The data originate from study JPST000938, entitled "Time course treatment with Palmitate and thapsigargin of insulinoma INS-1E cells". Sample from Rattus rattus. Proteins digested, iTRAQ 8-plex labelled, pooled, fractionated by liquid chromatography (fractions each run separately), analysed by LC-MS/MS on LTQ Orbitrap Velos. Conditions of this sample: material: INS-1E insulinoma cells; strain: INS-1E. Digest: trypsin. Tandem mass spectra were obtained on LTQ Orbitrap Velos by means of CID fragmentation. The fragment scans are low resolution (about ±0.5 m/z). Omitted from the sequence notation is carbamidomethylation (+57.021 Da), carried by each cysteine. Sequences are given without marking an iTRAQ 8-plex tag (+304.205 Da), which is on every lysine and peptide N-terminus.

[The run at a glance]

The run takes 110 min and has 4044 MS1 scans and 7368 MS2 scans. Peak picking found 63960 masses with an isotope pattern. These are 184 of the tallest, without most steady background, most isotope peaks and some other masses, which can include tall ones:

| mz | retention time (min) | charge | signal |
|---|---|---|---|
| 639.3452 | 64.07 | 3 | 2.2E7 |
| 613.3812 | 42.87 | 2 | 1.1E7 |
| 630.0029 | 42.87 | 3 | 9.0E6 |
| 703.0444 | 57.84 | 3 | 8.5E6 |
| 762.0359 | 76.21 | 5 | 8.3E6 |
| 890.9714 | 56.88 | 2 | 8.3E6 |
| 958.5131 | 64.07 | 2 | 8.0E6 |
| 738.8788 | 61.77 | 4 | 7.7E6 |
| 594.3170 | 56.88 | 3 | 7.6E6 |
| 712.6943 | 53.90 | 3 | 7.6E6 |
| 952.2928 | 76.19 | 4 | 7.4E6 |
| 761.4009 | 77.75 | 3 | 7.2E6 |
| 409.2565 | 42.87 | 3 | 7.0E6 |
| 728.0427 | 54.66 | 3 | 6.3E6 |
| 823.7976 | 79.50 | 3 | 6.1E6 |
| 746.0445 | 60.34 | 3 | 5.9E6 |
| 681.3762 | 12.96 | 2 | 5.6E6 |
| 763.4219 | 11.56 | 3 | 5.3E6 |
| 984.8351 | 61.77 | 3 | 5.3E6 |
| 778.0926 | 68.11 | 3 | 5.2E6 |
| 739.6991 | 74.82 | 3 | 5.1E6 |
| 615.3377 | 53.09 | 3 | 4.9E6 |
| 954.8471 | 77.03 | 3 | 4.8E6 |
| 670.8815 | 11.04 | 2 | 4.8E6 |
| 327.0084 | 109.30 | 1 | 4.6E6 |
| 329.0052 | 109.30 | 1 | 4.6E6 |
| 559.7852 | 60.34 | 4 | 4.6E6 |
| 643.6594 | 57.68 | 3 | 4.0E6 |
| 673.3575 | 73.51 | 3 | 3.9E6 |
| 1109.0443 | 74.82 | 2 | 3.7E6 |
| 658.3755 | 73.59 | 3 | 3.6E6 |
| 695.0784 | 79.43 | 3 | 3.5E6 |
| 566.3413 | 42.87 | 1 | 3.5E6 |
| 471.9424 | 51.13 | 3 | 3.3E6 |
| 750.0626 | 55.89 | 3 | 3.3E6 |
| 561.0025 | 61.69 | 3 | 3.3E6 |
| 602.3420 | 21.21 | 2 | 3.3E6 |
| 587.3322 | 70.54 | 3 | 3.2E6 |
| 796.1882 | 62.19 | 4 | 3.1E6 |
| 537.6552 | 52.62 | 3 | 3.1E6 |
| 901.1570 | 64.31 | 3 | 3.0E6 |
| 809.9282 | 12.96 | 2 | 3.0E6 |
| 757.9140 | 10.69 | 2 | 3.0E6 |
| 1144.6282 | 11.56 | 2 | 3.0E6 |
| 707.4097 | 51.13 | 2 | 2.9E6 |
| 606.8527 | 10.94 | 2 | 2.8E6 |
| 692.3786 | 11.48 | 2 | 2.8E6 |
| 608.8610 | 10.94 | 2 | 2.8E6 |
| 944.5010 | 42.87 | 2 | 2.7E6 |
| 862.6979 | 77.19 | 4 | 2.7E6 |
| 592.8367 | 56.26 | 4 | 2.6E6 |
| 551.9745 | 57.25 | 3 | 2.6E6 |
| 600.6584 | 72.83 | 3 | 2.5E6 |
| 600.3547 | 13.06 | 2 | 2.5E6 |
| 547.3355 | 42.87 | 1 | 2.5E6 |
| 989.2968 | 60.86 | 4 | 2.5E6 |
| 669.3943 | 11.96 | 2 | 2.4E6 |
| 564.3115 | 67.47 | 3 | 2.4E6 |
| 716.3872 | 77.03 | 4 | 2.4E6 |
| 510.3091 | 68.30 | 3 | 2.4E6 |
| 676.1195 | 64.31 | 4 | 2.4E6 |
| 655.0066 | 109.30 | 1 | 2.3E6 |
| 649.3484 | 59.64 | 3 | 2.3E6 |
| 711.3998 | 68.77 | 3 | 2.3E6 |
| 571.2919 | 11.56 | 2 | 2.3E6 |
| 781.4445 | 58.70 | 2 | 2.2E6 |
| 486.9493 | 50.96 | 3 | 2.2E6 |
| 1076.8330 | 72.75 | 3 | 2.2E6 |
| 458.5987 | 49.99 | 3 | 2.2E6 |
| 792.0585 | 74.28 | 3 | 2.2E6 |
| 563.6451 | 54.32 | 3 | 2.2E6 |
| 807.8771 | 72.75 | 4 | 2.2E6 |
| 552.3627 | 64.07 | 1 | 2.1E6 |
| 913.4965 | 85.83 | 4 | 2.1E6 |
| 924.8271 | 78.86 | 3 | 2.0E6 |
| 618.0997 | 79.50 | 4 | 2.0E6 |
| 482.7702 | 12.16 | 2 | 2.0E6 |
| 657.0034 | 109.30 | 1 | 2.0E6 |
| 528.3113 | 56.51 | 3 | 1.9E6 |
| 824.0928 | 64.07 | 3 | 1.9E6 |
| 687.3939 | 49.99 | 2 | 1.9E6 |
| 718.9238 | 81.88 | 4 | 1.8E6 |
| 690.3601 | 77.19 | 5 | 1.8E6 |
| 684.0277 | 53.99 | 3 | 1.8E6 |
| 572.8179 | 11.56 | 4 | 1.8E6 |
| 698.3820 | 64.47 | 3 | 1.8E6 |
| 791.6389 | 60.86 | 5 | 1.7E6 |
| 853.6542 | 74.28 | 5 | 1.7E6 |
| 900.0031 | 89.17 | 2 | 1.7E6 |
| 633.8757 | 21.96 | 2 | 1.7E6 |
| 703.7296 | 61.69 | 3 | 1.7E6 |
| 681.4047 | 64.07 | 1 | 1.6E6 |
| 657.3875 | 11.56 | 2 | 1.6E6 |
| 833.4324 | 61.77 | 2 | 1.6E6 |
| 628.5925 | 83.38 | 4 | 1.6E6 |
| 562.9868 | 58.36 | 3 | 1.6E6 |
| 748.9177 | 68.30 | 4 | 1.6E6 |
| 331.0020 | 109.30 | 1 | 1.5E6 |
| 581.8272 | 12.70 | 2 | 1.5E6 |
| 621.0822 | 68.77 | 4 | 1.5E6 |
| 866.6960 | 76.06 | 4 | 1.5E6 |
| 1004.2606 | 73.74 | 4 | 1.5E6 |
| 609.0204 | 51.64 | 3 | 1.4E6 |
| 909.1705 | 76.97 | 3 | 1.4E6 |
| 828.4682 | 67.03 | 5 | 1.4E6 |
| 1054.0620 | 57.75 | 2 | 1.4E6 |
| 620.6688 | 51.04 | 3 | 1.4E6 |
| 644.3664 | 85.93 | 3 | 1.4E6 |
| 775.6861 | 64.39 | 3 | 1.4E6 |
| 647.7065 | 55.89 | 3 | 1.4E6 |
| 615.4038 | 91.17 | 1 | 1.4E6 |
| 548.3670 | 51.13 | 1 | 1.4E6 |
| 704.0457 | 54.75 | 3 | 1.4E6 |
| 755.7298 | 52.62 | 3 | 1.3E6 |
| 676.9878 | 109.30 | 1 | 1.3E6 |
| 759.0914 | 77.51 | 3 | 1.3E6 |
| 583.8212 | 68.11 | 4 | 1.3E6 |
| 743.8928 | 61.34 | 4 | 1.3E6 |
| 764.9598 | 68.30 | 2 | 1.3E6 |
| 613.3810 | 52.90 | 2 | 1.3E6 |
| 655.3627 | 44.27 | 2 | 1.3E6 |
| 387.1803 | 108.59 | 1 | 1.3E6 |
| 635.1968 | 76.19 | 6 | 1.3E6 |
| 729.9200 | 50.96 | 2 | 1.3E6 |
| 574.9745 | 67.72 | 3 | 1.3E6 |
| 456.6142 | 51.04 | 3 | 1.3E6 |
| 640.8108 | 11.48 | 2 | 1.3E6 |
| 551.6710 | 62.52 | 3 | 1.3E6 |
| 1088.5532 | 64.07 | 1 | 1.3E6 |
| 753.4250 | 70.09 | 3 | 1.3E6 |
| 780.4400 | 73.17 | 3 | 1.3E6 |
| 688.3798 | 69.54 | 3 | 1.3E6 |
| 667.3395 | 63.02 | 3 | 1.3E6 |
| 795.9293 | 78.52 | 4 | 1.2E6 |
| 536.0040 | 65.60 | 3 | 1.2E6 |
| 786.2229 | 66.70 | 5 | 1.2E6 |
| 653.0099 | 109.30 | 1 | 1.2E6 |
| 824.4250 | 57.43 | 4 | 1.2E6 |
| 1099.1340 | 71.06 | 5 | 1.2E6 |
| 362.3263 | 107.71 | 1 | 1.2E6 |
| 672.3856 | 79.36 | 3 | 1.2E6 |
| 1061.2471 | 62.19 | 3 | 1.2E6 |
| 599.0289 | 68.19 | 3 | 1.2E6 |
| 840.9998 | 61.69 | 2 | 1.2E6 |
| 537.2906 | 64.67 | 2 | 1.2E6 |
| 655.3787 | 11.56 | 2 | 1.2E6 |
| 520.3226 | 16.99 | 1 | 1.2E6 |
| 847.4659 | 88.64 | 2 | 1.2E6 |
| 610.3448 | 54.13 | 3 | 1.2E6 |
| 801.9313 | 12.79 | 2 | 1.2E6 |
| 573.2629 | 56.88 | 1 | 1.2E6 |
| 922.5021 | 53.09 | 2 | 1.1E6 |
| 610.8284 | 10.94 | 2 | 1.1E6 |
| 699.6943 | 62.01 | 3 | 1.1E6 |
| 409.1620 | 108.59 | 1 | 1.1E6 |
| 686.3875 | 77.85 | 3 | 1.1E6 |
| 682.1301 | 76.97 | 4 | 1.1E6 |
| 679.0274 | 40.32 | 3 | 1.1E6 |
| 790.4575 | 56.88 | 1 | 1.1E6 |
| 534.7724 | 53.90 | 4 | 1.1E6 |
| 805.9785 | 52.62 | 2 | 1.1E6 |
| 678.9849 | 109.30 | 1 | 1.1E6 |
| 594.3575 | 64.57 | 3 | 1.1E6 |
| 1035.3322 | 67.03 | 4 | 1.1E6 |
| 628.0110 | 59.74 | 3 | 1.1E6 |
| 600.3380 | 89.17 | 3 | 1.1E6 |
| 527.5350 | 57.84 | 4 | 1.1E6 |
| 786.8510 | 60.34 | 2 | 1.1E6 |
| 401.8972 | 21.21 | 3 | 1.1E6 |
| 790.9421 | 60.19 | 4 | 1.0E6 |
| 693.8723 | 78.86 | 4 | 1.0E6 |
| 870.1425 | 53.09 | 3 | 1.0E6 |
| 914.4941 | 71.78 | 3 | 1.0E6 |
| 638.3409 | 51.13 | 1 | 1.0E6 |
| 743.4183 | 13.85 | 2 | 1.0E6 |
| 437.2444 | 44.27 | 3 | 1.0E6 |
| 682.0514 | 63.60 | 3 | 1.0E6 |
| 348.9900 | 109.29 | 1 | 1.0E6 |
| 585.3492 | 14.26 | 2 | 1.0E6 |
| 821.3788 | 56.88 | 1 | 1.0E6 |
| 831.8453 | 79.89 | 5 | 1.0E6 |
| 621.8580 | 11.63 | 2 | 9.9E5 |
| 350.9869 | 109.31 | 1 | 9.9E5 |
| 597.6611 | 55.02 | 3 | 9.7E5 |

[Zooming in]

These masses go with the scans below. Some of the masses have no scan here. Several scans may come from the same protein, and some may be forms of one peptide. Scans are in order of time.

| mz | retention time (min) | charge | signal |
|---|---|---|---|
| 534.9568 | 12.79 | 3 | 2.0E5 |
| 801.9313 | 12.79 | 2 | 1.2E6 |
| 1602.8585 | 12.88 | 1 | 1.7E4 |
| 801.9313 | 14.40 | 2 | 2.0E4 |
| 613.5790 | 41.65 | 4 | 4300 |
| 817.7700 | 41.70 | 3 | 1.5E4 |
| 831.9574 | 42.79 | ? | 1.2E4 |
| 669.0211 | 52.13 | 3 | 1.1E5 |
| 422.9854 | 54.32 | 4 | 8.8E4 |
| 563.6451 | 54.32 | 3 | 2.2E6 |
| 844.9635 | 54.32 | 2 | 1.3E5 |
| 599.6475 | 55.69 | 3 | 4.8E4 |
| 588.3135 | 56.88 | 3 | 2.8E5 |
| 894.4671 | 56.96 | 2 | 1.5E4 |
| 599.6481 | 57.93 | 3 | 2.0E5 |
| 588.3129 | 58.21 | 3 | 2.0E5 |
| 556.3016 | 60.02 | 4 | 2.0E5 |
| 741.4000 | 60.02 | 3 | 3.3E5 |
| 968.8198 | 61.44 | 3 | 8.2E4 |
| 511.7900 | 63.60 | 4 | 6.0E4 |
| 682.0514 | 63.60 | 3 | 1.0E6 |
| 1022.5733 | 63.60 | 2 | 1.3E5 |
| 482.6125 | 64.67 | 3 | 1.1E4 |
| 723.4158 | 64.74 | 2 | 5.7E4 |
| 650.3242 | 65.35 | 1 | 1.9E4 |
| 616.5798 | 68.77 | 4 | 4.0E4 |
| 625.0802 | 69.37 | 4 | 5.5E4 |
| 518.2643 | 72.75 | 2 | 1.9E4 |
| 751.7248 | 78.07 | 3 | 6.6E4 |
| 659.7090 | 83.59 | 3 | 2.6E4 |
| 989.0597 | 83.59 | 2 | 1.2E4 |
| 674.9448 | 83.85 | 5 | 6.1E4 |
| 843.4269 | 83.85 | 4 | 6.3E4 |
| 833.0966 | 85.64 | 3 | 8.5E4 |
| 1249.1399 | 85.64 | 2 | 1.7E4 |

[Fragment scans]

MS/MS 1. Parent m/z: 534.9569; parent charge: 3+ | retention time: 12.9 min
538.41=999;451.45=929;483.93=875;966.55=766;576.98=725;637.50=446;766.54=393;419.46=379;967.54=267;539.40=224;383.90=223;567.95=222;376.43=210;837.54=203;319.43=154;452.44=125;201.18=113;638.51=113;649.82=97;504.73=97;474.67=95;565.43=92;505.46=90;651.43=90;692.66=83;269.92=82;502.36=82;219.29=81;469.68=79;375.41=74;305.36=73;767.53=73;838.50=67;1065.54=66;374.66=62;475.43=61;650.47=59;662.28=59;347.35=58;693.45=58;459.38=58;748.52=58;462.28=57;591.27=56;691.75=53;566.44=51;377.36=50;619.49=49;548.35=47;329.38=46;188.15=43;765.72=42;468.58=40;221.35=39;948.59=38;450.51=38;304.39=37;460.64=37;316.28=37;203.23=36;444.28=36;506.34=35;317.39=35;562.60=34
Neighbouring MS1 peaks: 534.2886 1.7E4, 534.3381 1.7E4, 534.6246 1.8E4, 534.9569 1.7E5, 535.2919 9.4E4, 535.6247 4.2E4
What it could be:
#1 AM(ox)QDAEVSK	99%
Protein: Stress-70 protein, mitochondrial (Hspa9, P48721, Rattus norvegicus)
Annotated peaks: y2++ = 269.92, y3++ = 319.43, b1+ = 376.43, b1+ isotope = 377.36, b4++ or y4++ = 383.90, y5++ or b5++ = 419.46, y1+ = 451.45, y1+ isotope = 452.44, b6++ = 483.93, b2-H2O+ = 505.46, b2-H2O+ isotope = 506.34, y2+ = 538.41, y2+ isotope = 539.40, b8-H2O++ = 567.95, b8++ = 576.98, y3-H2O+ = 619.49, y3+ = 637.50, y3+ isotope = 638.51, b3+ = 651.43, y4+ = 766.54, y4+ isotope = 767.53, y5+ or b5+ = 837.54, b6+ = 966.55, b6+ isotope = 967.54, b7+ = 1065.54

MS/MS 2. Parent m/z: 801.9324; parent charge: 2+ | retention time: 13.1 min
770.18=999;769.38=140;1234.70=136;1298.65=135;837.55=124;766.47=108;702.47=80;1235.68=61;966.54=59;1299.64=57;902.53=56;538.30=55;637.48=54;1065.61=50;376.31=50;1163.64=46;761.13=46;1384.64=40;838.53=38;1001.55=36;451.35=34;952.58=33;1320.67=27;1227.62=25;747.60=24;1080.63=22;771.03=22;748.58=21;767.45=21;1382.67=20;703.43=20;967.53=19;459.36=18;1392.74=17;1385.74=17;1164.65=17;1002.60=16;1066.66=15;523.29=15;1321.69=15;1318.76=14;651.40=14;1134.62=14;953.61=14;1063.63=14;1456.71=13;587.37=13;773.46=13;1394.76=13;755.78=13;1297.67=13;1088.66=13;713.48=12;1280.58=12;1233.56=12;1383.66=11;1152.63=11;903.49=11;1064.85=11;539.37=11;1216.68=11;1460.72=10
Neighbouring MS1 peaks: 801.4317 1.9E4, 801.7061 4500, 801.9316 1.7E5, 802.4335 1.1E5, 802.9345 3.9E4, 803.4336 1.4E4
The same neutral mass as scan 1, in a different charge state and at about the same time. Recurring here: scan 1's b1+, b6+, b7+, y1+, y2+ and y3+.
What it could be:
#1 AM(ox)QDAEVSK	99%
Protein: Stress-70 protein, mitochondrial (Hspa9, P48721, Rattus norvegicus)
Annotated peaks: b1+ = 376.31, y1+ = 451.35, y2+ = 538.30, y2+ isotope = 539.37, y3+ = 637.48, y4+ or b4+ = 766.47, y5+ = 837.55, y5+ isotope = 838.53, y6+ = 952.58, y6+ isotope = 953.61, b6+ = 966.54, b6+ isotope = 967.53, b7+ = 1065.61, b7+ isotope = 1066.66, y7+ = 1080.63, b8+ = 1152.63, y8+ = 1227.62

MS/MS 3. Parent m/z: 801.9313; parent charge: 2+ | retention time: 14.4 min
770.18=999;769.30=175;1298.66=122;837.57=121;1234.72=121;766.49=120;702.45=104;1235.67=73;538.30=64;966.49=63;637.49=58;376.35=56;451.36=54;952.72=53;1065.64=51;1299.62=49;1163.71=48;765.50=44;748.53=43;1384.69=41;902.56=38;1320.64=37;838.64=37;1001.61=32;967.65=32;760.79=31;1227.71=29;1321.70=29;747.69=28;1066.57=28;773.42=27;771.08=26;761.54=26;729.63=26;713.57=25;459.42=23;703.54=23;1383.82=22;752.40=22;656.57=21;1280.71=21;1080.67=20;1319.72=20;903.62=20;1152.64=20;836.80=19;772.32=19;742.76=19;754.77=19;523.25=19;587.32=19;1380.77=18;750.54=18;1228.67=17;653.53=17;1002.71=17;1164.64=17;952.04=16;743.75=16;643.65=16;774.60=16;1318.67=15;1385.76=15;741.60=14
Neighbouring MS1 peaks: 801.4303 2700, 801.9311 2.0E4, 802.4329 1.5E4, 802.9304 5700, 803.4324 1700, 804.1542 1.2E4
The same neutral mass as scan 1, in a different charge state. Shared peaks include that scan's b1+, b6+, b7+, y1+, y2+, y3+ and y4+.
What it could be:
#1 AM(ox)QDAEVSK	99%
Protein: Stress-70 protein, mitochondrial (Hspa9, P48721, Rattus norvegicus)
Annotated peaks: b1+ = 376.35, y1+ = 451.36, y2+ = 538.30, y3+ = 637.49, y4+ = 766.49, y5+ = 837.57, y5+ isotope = 838.64, y6+ = 952.72, b6+ = 966.49, b6+ isotope = 967.65, b7+ = 1065.64, b7+ isotope = 1066.57, y7+ = 1080.67, b8+ = 1152.64, y8+ = 1227.71, y8+ isotope = 1228.67

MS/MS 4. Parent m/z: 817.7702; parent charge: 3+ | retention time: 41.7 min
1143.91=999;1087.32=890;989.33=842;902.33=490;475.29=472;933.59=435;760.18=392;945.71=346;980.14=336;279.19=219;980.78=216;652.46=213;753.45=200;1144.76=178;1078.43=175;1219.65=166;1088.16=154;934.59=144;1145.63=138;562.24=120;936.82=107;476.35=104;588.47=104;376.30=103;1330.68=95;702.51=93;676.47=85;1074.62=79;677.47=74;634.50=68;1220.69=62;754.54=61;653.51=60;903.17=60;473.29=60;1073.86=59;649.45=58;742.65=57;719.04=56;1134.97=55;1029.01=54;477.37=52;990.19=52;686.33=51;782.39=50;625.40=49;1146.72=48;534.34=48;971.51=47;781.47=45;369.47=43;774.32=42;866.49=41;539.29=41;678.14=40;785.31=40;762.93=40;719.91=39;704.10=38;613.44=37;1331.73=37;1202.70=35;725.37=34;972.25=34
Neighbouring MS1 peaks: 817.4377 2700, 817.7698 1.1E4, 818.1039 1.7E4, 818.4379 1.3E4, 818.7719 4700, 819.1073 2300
What it could be:
#1 ATAQQEPDGKPASSPVIM(ox)	99%
Protein: Coatomer subunit beta' (Copb2, O35142, Rattus norvegicus)
Annotated peaks: y2+ = 279.19, b1+ = 376.30, y4+ = 475.29, y4+ isotope = 476.35, b2+ = 477.37, y5+ = 562.24, y9++ = 625.40, y6+ = 649.45, b4+ = 676.47, y11-H2O++ or y7-H2O+ = 702.51, y12++ = 760.18, b11++ = 866.49, b12++ = 902.33, b6+ = 933.59, b6+ isotope = 934.59, b13-H2O++ = 936.82, b13++ = 945.71, b14-H2O++ = 980.14, b14++ = 989.33, b16-H2O++ or b16-NH3++ = 1078.43, b16++ = 1087.32, b17++ = 1143.91, b9+ = 1202.70

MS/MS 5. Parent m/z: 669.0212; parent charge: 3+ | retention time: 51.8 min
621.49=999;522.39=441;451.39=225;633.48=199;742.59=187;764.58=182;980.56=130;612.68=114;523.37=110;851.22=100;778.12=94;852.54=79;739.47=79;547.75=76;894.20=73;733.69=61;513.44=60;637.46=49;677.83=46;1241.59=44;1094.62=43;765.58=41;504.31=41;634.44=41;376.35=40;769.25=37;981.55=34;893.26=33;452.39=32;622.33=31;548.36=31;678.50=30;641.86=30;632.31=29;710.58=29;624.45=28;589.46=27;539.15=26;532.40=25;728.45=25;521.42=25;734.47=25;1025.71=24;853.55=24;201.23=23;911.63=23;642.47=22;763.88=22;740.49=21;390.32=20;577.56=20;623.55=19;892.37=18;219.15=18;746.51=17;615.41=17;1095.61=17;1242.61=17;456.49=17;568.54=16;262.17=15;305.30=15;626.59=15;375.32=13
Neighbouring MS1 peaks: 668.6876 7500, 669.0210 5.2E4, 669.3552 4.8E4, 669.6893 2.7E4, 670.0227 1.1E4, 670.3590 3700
What it could be:
#1 AM(ox)TDLQNM(ox)LEAK	99%
Protein: Golgin A3 (Golga3, D3ZLD5, Rattus norvegicus)
Annotated peaks: b1+ = 376.35, y1+ = 451.39, y1+ isotope = 452.39, y6++ = 513.44, y2+ = 522.39, b7++ = 547.75, y7++ = 577.56, b8-H2O++ = 612.68, b8++ = 621.49, b3+ = 624.45, y3-H2O+ = 633.48, b9++ = 677.83, b4+ = 739.47, b4+ isotope = 740.49, b10++ = 742.59, y4+ = 764.58, y4+ isotope = 765.58, b11++ = 778.12, b5+ = 852.54, b5+ isotope = 853.55, y5+ = 911.63, b6+ = 980.56, b6+ isotope = 981.55, y6+ = 1025.71, b7+ = 1094.62, b7+ isotope = 1095.61, b8+ = 1241.59, b8+ isotope = 1242.61

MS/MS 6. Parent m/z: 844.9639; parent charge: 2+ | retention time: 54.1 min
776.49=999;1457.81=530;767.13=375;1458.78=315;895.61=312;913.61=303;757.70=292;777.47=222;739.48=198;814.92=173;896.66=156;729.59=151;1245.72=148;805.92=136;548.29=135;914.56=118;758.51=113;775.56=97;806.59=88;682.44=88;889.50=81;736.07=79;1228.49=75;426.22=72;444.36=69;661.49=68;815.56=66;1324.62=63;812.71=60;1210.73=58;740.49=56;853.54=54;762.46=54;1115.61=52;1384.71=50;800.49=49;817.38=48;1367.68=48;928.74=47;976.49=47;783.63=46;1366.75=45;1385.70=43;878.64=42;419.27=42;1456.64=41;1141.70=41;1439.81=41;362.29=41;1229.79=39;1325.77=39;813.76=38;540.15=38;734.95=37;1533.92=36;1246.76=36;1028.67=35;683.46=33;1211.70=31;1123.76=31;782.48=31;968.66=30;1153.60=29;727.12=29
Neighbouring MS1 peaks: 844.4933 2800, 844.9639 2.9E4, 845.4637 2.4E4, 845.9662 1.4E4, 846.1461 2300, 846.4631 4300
What it could be:
#1 GGELDISLRPDGR	99%
Protein: Phenazine biosynthesis-like domain-containing protein (Pbld, Q68G31, Rattus norvegicus)
Annotated peaks: b1+ = 362.29, b2+ = 419.27, y4-H2O+ = 426.22, y4+ = 444.36, b3+ = 548.29, b4+ = 661.49, b11++ = 729.59, b5+ = 776.49, b5+ isotope = 777.47, y7-H2O+ = 782.48, y7+ = 800.49, b6+ = 889.50, y8+ = 913.61, y8+ isotope = 914.56, b7+ = 976.49, y9+ = 1028.67, y10-H2O+ = 1123.76, y10+ = 1141.70, b9+ = 1245.72, b9+ isotope = 1246.76, b11-H2O+ = 1439.81, b11+ = 1457.81, b11+ isotope = 1458.78

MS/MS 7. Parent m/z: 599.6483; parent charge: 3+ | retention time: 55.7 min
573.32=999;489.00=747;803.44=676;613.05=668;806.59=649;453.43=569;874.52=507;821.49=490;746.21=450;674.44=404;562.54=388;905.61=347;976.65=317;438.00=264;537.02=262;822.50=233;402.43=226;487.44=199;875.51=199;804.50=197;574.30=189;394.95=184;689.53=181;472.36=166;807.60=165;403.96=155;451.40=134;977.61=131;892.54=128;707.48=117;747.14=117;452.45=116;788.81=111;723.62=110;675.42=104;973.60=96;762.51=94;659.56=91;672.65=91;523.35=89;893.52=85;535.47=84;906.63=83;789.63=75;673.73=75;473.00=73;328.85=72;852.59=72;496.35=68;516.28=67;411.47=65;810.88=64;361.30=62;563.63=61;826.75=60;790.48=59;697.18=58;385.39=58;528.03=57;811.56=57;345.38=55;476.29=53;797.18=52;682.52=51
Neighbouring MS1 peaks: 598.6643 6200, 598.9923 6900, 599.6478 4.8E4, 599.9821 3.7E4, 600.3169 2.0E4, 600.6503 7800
What it could be:
#1 TTP(ox)SVVAFTPDGER	60%
Protein: Stress-70 protein, mitochondrial (Hspa9, P48721, Rattus norvegicus), if the peptide is right
Annotated peaks: y3+ = 361.30, y7-H2O++ = 402.43, y7++ = 411.47, y4+ = 476.29, y9-H2O++ = 487.44, b7++ = 489.00, y9++ = 496.35, y10-H2O++ = 537.02, b8++ = 562.54, y5+ = 573.32, y5+ isotope = 574.30, b9++ = 613.05, y6+ = 674.44, y6+ isotope = 675.42, b4-H2O+ = 689.53, b4+ = 707.48, b5+ = 806.59, b5+ isotope = 807.60, y7+ = 821.49, y7+ isotope = 822.50, y8+ = 892.54, y8+ isotope = 893.52, b6+ = 905.61, b6+ isotope = 906.63, y9-H2O+ = 973.60, b7+ = 976.65, b7+ isotope = 977.61

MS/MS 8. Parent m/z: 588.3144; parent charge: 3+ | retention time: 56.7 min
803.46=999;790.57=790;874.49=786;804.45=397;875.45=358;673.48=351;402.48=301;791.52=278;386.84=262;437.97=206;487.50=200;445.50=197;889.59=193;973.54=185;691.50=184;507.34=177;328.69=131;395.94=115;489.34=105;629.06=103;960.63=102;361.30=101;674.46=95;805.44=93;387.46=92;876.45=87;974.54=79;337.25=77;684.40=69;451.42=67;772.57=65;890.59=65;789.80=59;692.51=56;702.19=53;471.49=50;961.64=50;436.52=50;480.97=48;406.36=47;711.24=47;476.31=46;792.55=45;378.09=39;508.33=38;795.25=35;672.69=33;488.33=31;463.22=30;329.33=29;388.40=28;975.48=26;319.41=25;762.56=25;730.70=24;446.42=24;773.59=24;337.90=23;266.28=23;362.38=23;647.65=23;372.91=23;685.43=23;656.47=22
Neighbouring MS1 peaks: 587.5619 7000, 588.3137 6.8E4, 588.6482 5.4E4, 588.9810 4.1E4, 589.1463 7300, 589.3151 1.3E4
What it could be: not identified

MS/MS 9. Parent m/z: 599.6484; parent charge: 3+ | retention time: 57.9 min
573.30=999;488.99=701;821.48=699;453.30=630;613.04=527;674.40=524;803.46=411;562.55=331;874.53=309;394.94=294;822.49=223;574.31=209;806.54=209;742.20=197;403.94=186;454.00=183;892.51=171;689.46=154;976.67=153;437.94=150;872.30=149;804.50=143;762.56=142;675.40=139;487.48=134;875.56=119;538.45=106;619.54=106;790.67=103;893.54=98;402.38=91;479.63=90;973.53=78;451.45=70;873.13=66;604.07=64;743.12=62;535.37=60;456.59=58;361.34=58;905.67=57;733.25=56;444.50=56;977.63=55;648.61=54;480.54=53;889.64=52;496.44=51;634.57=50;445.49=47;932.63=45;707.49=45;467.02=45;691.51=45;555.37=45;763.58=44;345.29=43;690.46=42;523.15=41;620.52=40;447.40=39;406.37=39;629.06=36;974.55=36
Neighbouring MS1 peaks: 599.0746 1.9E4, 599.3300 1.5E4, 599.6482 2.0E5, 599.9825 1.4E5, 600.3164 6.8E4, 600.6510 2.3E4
What it could be:
#1 TTP(ox)SVVAFTPDGER	65%
Protein: Stress-70 protein, mitochondrial (Hspa9, P48721, Rattus norvegicus), if the peptide is right
Annotated peaks: y3+ = 361.34, y7-H2O++ = 402.38, b5++ = 403.94, b1+ = 406.37, y8-H2O++ = 437.94, b6++ = 453.30, y9-H2O++ = 487.48, b7++ = 488.99, y9++ = 496.44, y5-H2O+ = 555.37, b8++ = 562.55, y5+ = 573.30, y5+ isotope = 574.31, b9++ = 613.04, y6+ = 674.40, y6+ isotope = 675.40, b4-H2O+ = 689.46, b4-H2O+ isotope = 690.46, b4+ = 707.49, b5+ = 806.54, y7+ = 821.48, y7+ isotope = 822.49, y8+ = 892.51, y8+ isotope = 893.54, b6+ = 905.67, y9-H2O+ = 973.53, b7+ = 976.67, b7+ isotope = 977.63

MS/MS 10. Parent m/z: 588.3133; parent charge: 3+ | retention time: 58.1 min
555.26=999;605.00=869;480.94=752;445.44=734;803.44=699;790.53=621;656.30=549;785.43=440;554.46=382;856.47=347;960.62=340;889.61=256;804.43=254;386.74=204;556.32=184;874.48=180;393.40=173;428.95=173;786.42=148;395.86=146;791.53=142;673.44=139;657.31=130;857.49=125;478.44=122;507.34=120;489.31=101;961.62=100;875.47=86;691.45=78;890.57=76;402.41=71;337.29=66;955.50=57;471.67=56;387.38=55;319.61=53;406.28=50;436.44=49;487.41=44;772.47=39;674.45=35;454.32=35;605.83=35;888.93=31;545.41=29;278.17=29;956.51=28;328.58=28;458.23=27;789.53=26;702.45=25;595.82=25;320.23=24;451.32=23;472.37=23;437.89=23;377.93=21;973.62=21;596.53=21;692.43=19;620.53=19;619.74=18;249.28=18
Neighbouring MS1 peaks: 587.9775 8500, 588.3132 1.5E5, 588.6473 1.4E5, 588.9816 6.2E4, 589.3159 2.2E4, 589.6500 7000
What it could be: unidentified

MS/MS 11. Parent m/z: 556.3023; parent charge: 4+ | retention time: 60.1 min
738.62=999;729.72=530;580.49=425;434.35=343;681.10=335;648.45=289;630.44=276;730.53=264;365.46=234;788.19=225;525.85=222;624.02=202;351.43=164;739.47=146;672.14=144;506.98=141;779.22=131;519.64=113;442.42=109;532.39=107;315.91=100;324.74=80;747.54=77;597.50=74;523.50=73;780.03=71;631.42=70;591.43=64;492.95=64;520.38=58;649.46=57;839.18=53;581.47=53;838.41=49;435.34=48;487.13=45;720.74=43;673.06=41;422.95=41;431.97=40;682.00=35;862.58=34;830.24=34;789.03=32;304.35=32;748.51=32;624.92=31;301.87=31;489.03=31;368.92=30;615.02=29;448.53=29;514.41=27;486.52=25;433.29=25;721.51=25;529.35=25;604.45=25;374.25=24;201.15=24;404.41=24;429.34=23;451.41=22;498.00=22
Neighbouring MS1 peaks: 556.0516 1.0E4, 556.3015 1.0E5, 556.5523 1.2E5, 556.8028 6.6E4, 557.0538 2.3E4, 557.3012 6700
What it could be:
#1 ELTVDNSFEFEKR	99%
Protein: Probable ribosome biogenesis protein RLP24 (Rsl24d1, Q6P6G7, Rattus norvegicus)
Annotated peaks: b3++ = 324.74, b1+ = 434.35, b1+ isotope = 435.34, y4++ = 442.42, y5++ = 506.98, y10+++ = 525.85, b2-H2O+ = 529.35, b7++ = 532.39, y6++ = 580.49, y7++ = 624.02, b3-H2O+ = 630.44, b3-H2O+ isotope = 631.42, b3+ = 648.45, b3+ isotope = 649.46, y8-H2O++ = 672.14, y8++ = 681.10, y9++ = 738.62, b4+ = 747.54, b4+ isotope = 748.51, y10++ = 788.19, b5+ = 862.58

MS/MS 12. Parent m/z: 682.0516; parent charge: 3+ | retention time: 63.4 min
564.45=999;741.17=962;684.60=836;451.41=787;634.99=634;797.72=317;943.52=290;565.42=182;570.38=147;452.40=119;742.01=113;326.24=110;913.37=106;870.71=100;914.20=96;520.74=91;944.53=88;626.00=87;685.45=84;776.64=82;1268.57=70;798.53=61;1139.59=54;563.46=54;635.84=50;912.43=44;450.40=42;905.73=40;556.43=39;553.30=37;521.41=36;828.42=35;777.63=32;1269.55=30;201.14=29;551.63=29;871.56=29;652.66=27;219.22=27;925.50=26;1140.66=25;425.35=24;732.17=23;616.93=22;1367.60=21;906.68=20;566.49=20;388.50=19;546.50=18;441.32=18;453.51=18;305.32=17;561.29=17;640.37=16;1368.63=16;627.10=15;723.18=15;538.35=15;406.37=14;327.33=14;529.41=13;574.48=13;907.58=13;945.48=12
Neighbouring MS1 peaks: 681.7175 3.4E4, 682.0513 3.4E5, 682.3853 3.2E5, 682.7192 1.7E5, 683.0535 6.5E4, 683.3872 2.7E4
What it could be:
#1 TM(ox)STSDPVEVLIK	99%
Protein: Protein LYRIC (Mtdh, Q9Z1W6, Rattus norvegicus)
Annotated peaks: y1+ = 451.41, y1+ isotope = 452.40, b7++ = 520.74, y7++ = 551.63, b2+ = 553.30, y2+ = 564.45, y2+ isotope = 565.42, b8++ = 570.38, b9-H2O++ = 626.00, b9++ = 634.99, b3+ = 640.37, y9++ = 652.66, b10++ = 684.60, b11++ = 741.17, y4+ = 776.64, y4+ isotope = 777.63, b12++ = 797.72, b5+ = 828.42, y5+ = 905.73, y5+ isotope = 906.68, b6-H2O+ = 925.50, b6+ = 943.52, b6+ isotope = 944.53, b8+ = 1139.59, b8+ isotope = 1140.66, b9+ = 1268.57, b9+ isotope = 1269.55, b10+ = 1367.60, b10+ isotope = 1368.63

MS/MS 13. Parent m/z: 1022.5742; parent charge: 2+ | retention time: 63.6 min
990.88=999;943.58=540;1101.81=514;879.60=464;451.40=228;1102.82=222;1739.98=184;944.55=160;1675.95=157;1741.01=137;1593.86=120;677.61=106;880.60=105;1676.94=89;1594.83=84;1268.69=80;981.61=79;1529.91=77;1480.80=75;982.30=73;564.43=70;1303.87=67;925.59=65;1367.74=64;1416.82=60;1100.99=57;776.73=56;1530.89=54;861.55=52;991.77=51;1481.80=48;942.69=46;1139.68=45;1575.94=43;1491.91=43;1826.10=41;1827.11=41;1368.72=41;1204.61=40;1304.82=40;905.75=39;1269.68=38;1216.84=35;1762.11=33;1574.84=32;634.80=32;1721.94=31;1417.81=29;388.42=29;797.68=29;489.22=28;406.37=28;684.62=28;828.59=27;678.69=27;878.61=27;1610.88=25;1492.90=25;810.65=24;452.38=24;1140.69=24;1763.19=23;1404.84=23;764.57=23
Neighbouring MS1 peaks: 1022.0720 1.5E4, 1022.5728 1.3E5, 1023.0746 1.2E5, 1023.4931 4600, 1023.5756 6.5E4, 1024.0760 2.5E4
The same neutral mass as scan 12, in a different charge state and at about the same time. The peaks in common include that scan's b6+, b8+, b9+, b10+, y1+, y2+, y4+ and y5+.
What it could be:
#1 TM(ox)STSDPVEVLIK	99%
Protein: Protein LYRIC (Mtdh, Q9Z1W6, Rattus norvegicus)
Annotated peaks: b1+ = 406.37, y1+ = 451.40, y1+ isotope = 452.38, y2+ = 564.43, y3+ = 677.61, y3+ isotope = 678.69, y4+ = 776.73, b5+ = 828.59, y5+ = 905.75, b6-H2O+ = 925.59, b6+ = 943.58, b6+ isotope = 944.55, y7+ = 1101.81, y7+ isotope = 1102.82, b8+ = 1139.68, b8+ isotope = 1140.69, y8+ = 1216.84, b9+ = 1268.69, b9+ isotope = 1269.68, y9+ = 1303.87, y9+ isotope = 1304.82, b10+ = 1367.74, b10+ isotope = 1368.72, y10+ = 1404.84, b11+ = 1480.80, b11+ isotope = 1481.80, y11+ = 1491.91, y11+ isotope = 1492.90, b12-H2O+ = 1575.94, b12+ = 1593.86, b12+ isotope = 1594.83

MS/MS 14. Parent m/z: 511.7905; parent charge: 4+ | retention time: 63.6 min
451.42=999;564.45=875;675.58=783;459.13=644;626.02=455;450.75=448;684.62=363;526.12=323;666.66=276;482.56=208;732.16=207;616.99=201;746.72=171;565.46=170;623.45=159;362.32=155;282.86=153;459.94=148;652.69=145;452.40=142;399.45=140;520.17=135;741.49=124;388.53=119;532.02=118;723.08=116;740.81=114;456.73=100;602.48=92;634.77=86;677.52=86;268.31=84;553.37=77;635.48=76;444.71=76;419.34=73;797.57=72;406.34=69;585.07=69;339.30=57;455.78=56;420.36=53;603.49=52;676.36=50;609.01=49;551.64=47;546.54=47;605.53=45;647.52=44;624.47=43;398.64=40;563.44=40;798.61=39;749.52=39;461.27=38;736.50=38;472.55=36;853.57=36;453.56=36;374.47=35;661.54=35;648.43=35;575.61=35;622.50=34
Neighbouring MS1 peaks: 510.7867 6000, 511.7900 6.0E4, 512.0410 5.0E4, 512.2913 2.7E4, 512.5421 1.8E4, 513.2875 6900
The same neutral mass as scan 12, at another charge and at about the same time. Recurring here: that scan's b2+, b9++, b10++, b11++, y1+, y2+, y7++ and y9++.
What it could be:
#1 TM(ox)STSDPVEVLIK	99%
Protein: Protein LYRIC (Mtdh, Q9Z1W6, Rattus norvegicus)
Annotated peaks: y2++ = 282.86, b1+ = 406.34, y1+ = 451.42, y1+ isotope = 452.40, y7++ = 551.64, b2+ = 553.37, y2+ = 564.45, y2+ isotope = 565.46, y8++ = 609.01, b9-H2O++ = 626.02, b9++ = 634.77, y9++ = 652.69, b10-H2O++ = 675.58, y3+ = 677.52, b10++ = 684.62, b11-H2O++ = 732.16, b11++ = 740.81, b4+ = 741.49, y11++ = 746.72

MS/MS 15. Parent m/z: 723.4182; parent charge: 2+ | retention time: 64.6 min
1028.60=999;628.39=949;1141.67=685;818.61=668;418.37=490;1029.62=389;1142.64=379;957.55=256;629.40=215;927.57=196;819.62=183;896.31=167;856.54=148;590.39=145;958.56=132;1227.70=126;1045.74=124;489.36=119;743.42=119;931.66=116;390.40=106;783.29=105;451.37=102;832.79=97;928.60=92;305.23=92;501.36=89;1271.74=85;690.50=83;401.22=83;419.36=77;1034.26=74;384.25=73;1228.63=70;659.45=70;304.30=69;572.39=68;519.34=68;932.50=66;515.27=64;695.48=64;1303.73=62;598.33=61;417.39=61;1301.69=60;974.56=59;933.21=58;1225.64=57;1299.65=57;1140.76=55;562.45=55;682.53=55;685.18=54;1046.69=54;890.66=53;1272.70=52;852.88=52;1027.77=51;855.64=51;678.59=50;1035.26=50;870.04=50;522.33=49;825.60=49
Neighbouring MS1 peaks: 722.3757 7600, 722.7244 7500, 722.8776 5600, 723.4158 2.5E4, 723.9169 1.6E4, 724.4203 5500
What it could be:
#1 ITALDLNPER	99%
Protein: Autophagy-related protein 16-1 (Atg16l1, A0A0G2K9U6, Rattus norvegicus)
Annotated peaks: y2+ = 304.30, y3-NH3+ = 384.25, a1+ = 390.40, y3+ = 401.22, b1+ = 418.37, b1+ isotope = 419.36, b2-H2O+ = 501.36, y4+ = 515.27, b2+ = 519.34, a3+ = 562.45, b3-H2O+ = 572.39, b3+ = 590.39, y5+ = 628.39, y5+ isotope = 629.40, y6+ = 743.42, b5+ = 818.61, b5+ isotope = 819.62, y7+ = 856.54, y8+ = 927.57, y8+ isotope = 928.60, b6+ = 931.66, b6+ isotope = 932.50, b7-H2O+ = 1027.77, y9+ = 1028.60, y9+ isotope = 1029.62, b7+ = 1045.74, b7+ isotope = 1046.69, b9+ = 1271.74, b9+ isotope = 1272.70

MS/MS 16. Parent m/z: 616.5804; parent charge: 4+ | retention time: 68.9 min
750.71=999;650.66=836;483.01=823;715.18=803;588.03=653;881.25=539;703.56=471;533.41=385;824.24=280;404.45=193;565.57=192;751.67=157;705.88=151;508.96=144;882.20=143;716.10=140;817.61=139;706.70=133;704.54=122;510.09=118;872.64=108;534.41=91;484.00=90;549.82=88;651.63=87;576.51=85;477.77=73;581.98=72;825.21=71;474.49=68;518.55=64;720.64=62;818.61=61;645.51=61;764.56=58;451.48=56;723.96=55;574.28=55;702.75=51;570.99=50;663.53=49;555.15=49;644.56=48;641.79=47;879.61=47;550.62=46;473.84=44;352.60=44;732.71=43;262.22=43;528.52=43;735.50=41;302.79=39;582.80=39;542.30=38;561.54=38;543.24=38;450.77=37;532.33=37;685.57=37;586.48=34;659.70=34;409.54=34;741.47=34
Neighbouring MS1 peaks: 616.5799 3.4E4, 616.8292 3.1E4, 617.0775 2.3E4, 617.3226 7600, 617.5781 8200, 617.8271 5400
What it could be: none found

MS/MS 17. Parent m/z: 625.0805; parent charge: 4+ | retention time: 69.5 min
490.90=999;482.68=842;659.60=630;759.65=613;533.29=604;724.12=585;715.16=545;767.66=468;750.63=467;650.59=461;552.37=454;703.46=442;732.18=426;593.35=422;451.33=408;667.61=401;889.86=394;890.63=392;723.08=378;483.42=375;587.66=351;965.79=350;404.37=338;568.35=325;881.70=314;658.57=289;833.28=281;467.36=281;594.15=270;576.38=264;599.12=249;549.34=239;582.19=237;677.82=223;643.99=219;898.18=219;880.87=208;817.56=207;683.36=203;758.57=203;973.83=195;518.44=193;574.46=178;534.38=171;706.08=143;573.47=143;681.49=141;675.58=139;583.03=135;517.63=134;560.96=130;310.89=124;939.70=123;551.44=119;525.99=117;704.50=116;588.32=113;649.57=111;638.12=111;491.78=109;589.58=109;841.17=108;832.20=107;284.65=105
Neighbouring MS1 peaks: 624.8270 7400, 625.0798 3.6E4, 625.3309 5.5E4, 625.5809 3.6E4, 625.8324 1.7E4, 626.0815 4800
What it could be:
#1 VEAVNM(ox)AEGIIH(ox)DTETK	65%
Protein: Stress-70 protein, mitochondrial (Hspa9, P48721, Rattus norvegicus), if the peptide is right
Annotated peaks: b1+ = 404.37, y1+ = 451.33, y6++ = 525.99, b2+ = 533.29, y2+ = 552.37, a3+ = 576.38, y9++ = 667.61, y3+ = 681.49, b4+ = 703.46, b4+ isotope = 704.50, y10++ = 732.18, y11++ = 767.66, b5+ = 817.56, y12++ = 841.17, y13++ = 898.18

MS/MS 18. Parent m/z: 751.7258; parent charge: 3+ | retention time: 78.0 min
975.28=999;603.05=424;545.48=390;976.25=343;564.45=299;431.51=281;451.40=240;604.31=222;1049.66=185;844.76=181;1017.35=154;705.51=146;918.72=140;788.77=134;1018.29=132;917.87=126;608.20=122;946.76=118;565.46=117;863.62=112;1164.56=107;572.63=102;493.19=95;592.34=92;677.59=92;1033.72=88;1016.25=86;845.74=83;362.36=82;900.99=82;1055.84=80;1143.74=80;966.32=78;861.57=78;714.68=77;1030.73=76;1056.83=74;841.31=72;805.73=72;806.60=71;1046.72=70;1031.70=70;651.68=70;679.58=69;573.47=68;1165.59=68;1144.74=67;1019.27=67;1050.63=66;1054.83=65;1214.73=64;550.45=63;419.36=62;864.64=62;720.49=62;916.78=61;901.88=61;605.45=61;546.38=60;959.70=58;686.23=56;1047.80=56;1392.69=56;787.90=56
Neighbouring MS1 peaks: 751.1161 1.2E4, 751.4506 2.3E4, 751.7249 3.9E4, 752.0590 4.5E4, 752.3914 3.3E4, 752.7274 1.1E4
What it could be:
#1 GGPGFTLDDLDRLVACSR	99%
Protein: Breast cancer anti-estrogen resistance protein 1 (Bcar1, Q63767, Rattus norvegicus)
Annotated peaks: b1+ = 362.36, b2+ = 419.36, y7++ = 431.51, y4+ = 493.19, y9++ = 545.48, y5+ = 592.34, y10++ = 603.05, y6+ = 705.51, b5+ = 720.49, y7+ = 861.57, y16++ = 917.87, y17++ = 946.76, b8+ = 1049.66, b8+ isotope = 1050.63, b9+ = 1164.56, b9+ isotope = 1165.59, b11+ = 1392.69

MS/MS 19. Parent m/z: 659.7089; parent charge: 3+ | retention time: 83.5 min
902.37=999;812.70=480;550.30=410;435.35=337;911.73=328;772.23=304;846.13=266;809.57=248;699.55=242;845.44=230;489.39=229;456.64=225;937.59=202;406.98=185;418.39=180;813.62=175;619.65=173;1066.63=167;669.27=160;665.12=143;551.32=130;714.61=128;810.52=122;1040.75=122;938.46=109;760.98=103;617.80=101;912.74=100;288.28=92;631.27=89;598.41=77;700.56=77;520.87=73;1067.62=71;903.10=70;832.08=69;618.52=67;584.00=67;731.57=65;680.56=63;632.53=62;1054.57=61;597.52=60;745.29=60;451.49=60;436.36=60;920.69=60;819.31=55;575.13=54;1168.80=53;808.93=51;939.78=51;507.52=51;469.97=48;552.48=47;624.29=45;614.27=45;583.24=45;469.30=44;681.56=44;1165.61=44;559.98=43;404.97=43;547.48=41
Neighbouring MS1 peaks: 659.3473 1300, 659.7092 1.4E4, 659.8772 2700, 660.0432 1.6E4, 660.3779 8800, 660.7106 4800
What it could be:
#1 LAPLLVEQCVDFIR	99%
Protein: Rho GTPase activating protein 22 (Arhgap22, A0A0G2JTT7, Rattus norvegicus)
Annotated peaks: y2+ = 288.28, b5++ = 406.98, b1+ = 418.39, y3+ = 435.35, y3+ isotope = 436.36, b6++ = 456.64, y7++ = 469.30, b2+ = 489.39, y4+ = 550.30, y4+ isotope = 551.32, b9++ = 665.12, b4+ = 699.55, b4+ isotope = 700.56, b10++ = 714.61, b11++ = 772.23, y6+ = 809.57, y6+ isotope = 810.52, b5+ = 812.70, b5+ isotope = 813.62, b12++ = 845.44, b13++ = 902.37, b6+ = 911.73, b6+ isotope = 912.74, y7+ = 937.59, y7+ isotope = 938.46, b7+ = 1040.75, y8+ = 1066.63, y8+ isotope = 1067.62, y9+ = 1165.61, b8+ = 1168.80

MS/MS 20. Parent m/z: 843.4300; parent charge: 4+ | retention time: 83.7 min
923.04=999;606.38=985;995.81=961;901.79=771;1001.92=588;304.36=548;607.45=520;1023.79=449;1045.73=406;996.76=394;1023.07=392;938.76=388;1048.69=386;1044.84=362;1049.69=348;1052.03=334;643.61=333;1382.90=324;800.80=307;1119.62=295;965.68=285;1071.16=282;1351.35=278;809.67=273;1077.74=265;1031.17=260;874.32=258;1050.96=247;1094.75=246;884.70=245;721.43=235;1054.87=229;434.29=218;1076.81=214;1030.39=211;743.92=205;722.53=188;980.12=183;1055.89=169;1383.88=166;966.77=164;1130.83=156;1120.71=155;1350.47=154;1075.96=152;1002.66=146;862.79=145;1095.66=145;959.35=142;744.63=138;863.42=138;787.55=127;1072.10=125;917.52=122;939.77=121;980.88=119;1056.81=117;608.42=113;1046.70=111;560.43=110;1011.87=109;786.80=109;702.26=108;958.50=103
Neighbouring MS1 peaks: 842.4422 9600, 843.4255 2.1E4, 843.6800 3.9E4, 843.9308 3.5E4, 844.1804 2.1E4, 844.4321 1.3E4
What it could be:
#1 EGDDRPFFW(diox)LFENVVAM(ox)GVSDKR	85%
Protein: DNA (cytosine-5)-methyltransferase 3A (Dnmt3a, Q1LZ53, Rattus norvegicus)
Annotated peaks: y2++ = 304.36, b1+ = 434.29, b3+ = 606.38, b4+ = 721.43, b9++ = 743.92, b10++ = 800.80, y4+ = 809.67, b11++ = 874.32, b12++ = 938.76, y6+ = 965.68, y6+ isotope = 966.77, y22+++ = 980.12, b13++ = 995.81, b14++ = 1044.84, y15++ = 1052.03, b15++ or y7-H2O+ = 1094.75, b21++ = 1382.90

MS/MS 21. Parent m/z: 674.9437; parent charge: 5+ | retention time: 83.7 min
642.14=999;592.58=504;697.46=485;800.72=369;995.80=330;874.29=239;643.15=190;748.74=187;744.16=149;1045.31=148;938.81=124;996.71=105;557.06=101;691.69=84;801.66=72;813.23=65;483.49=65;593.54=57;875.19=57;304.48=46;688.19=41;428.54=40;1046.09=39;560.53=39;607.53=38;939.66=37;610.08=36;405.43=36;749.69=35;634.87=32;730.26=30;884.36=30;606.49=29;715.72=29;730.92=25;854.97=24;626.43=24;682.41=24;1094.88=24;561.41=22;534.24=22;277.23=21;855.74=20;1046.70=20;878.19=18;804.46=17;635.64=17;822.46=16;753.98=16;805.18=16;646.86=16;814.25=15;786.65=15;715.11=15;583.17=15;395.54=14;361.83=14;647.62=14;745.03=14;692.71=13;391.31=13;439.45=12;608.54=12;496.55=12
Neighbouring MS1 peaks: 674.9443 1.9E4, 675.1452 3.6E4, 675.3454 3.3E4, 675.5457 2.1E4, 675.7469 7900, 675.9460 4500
Same neutral mass as scan 20, in a different charge state and at about the same time. The peaks in common include that scan's b3+, b9++, b10++, b11++, b12++, b13++ and b14++.
What it could be:
#1 EGDDRPFFW(diox)LFENVVAM(ox)GVSDKR	90%
Protein: DNA (cytosine-5)-methyltransferase 3A (Dnmt3a, Q1LZ53, Rattus norvegicus)
Annotated peaks: y4++ = 405.43, y6++ = 483.49, y7++ = 557.06, y8++ = 592.58, b3+ = 606.49, y2+ = 607.53, y2+ isotope = 608.54, b8++ = 634.87, y9++ = 642.14, y10++ = 691.69, b9++ = 744.16, y11++ = 748.74, b10++ = 800.72, y12++ = 813.23, b11++ = 874.29, b12++ = 938.81, b13++ = 995.80, b14++ = 1045.31

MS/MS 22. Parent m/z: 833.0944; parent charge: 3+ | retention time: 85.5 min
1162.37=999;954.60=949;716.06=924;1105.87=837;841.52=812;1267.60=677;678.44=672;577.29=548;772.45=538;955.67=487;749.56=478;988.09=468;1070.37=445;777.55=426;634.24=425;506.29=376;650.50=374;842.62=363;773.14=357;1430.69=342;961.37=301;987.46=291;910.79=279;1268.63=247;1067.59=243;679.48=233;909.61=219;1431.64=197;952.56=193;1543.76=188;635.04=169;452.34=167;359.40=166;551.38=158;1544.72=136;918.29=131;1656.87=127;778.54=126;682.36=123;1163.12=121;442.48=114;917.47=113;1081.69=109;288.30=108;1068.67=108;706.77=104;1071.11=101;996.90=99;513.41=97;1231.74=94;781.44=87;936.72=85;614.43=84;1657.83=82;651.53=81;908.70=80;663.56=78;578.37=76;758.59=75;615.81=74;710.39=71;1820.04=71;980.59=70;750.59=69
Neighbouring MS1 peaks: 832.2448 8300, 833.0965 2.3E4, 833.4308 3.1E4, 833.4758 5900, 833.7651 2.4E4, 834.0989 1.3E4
What it could be:
#1 FVVVCGDGEYIIYTAM(ox)ALR	99%
Protein: Coatomer subunit beta' (Copb2, O35142, Rattus norvegicus)
Annotated peaks: y2+ = 288.30, y3+ = 359.40, b1+ = 452.34, y4+ = 506.29, b2+ = 551.38, y5+ = 577.29, y5+ isotope = 578.37, y10++ = 615.81, b9++ = 634.24, b3+ = 650.50, b3+ isotope = 651.53, y6+ = 678.44, y6+ isotope = 679.48, b10++ = 716.06, b4+ = 749.56, b4+ isotope = 750.59, b11++ = 772.45, y7+ = 841.52, y7+ isotope = 842.62, b5+ = 909.61, b13++ = 910.79, y8+ = 954.60, y8+ isotope = 955.67, b14++ = 961.37, b15-H2O++ = 987.46, b15++ = 996.90, y9+ = 1067.59, y9+ isotope = 1068.67, b16++ = 1070.37, b7+ = 1081.69, b17++ = 1105.87, b18++ = 1162.37, b9+ = 1267.60, b9+ isotope = 1268.63, b10+ = 1430.69, b10+ isotope = 1431.64, b11+ = 1543.76, b11+ isotope = 1544.72, b12+ = 1656.87, b12+ isotope = 1657.83, b13+ = 1820.04

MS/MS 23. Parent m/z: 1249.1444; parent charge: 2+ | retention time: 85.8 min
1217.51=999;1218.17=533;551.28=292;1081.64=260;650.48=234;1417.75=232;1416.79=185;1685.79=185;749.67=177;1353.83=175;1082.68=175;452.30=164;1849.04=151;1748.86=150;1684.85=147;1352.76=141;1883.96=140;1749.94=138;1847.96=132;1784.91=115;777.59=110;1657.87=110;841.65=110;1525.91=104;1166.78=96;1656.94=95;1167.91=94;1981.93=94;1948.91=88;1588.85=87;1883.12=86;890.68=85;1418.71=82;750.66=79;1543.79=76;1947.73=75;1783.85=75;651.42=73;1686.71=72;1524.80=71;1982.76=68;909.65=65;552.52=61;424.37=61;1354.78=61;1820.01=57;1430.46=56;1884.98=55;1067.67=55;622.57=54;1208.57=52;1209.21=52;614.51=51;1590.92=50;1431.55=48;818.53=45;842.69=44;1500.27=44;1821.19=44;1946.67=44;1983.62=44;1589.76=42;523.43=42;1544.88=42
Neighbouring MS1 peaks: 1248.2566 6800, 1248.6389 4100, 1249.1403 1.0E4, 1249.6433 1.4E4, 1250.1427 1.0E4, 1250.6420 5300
Same neutral mass as scan 22, in a different charge state and at about the same time. Recurring here: that scan's b4+, b5+, b7+, b11+, b12+, b13+, y7+ and y9+.
What it could be:
#1 FVVVCGDGEYIIYTAM(ox)ALR	99%
Protein: Coatomer subunit beta' (Copb2, O35142, Rattus norvegicus)
Annotated peaks: a1+ = 424.37, b1+ = 452.30, a2+ = 523.43, b2+ = 551.28, a3+ = 622.57, b3+ = 650.48, b3+ isotope = 651.42, b4+ = 749.67, b4+ isotope = 750.66, y7+ = 841.65, y7+ isotope = 842.69, b5+ = 909.65, y9+ = 1067.67, b7+ = 1081.64, b7+ isotope = 1082.68, y12+ = 1416.79, b11-H2O+ = 1525.91, b11+ = 1543.79, b11+ isotope = 1544.88, y14+ = 1588.85, y14+ isotope = 1589.76, b12+ = 1656.94, b12+ isotope = 1657.87, y15+ = 1748.86, y15+ isotope = 1749.94, b13+ = 1820.01, b13+ isotope = 1821.19, y16+ = 1847.96, y16+ isotope = 1849.04

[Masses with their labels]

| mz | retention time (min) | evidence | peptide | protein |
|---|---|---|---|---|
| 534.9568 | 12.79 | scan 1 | AM(ox)QDAEVSK | Hspa9 |
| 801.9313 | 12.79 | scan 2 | AM(ox)QDAEVSK | Hspa9 |
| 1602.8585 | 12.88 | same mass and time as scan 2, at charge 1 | AM(ox)QDAEVSK | Hspa9 |
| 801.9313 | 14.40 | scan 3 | AM(ox)QDAEVSK | Hspa9 |
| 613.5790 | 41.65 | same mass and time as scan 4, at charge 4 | ATAQQEPDGKPASSPVIM(ox) | Copb2 |
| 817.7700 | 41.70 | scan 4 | ATAQQEPDGKPASSPVIM(ox) | Copb2 |
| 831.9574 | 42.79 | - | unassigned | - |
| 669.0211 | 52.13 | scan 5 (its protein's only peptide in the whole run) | AM(ox)TDLQNM(ox)LEAK | Golga3 (rests on one peptide) |
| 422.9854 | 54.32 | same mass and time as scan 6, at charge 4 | GGELDISLRPDGR | Pbld |
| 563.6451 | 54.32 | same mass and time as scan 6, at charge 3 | GGELDISLRPDGR | Pbld |
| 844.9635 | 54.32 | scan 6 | GGELDISLRPDGR | Pbld |
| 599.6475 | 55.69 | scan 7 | TTP(ox)SVVAFTPDGER (uncertain) | Hspa9, if the peptide is right |
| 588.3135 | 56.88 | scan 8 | unassigned | - |
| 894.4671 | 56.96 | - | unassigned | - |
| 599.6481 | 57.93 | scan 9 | TTP(ox)SVVAFTPDGER (uncertain) | Hspa9, if the peptide is right |
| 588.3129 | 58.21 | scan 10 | unassigned | - |
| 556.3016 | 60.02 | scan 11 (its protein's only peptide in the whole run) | ELTVDNSFEFEKR | Rsl24d1 (rests on one peptide) |
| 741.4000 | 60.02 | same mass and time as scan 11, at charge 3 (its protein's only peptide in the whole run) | ELTVDNSFEFEKR | Rsl24d1 (rests on one peptide) |
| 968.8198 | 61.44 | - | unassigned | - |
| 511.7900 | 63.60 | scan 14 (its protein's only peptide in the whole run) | TM(ox)STSDPVEVLIK | Mtdh (rests on one peptide) |
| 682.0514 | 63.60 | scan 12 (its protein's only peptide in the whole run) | TM(ox)STSDPVEVLIK | Mtdh (rests on one peptide) |
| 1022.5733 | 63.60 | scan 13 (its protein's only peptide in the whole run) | TM(ox)STSDPVEVLIK | Mtdh (rests on one peptide) |
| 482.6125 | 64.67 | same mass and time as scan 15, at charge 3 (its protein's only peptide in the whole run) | ITALDLNPER | Atg16l1 (rests on one peptide) |
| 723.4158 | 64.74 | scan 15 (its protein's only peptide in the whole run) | ITALDLNPER | Atg16l1 (rests on one peptide) |
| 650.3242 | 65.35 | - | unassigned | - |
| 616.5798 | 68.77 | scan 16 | unassigned | - |
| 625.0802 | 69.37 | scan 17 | VEAVNM(ox)AEGIIH(ox)DTETK (uncertain) | Hspa9, if the peptide is right |
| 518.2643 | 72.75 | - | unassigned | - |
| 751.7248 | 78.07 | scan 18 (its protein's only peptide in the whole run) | GGPGFTLDDLDRLVACSR | Bcar1 (rests on one peptide) |
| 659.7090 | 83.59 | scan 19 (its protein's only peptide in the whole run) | LAPLLVEQCVDFIR | Arhgap22 (rests on one peptide) |
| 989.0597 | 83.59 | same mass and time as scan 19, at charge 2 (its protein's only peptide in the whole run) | LAPLLVEQCVDFIR | Arhgap22 (rests on one peptide) |
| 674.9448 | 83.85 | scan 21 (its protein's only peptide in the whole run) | EGDDRPFFW(diox)LFENVVAM(ox)GVSDKR | Dnmt3a (rests on one peptide) |
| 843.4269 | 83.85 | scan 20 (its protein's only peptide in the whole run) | EGDDRPFFW(diox)LFENVVAM(ox)GVSDKR | Dnmt3a (rests on one peptide) |
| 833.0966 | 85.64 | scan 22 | FVVVCGDGEYIIYTAM(ox)ALR | Copb2 |
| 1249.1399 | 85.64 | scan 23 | FVVVCGDGEYIIYTAM(ox)ALR | Copb2 |

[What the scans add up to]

- Scans 4, 22 and 23: 2 peptides of Coatomer subunit beta' (Copb2, O35142, Rattus norvegicus). These scans cover residues 366-384 and 847-864 of its 905 residues.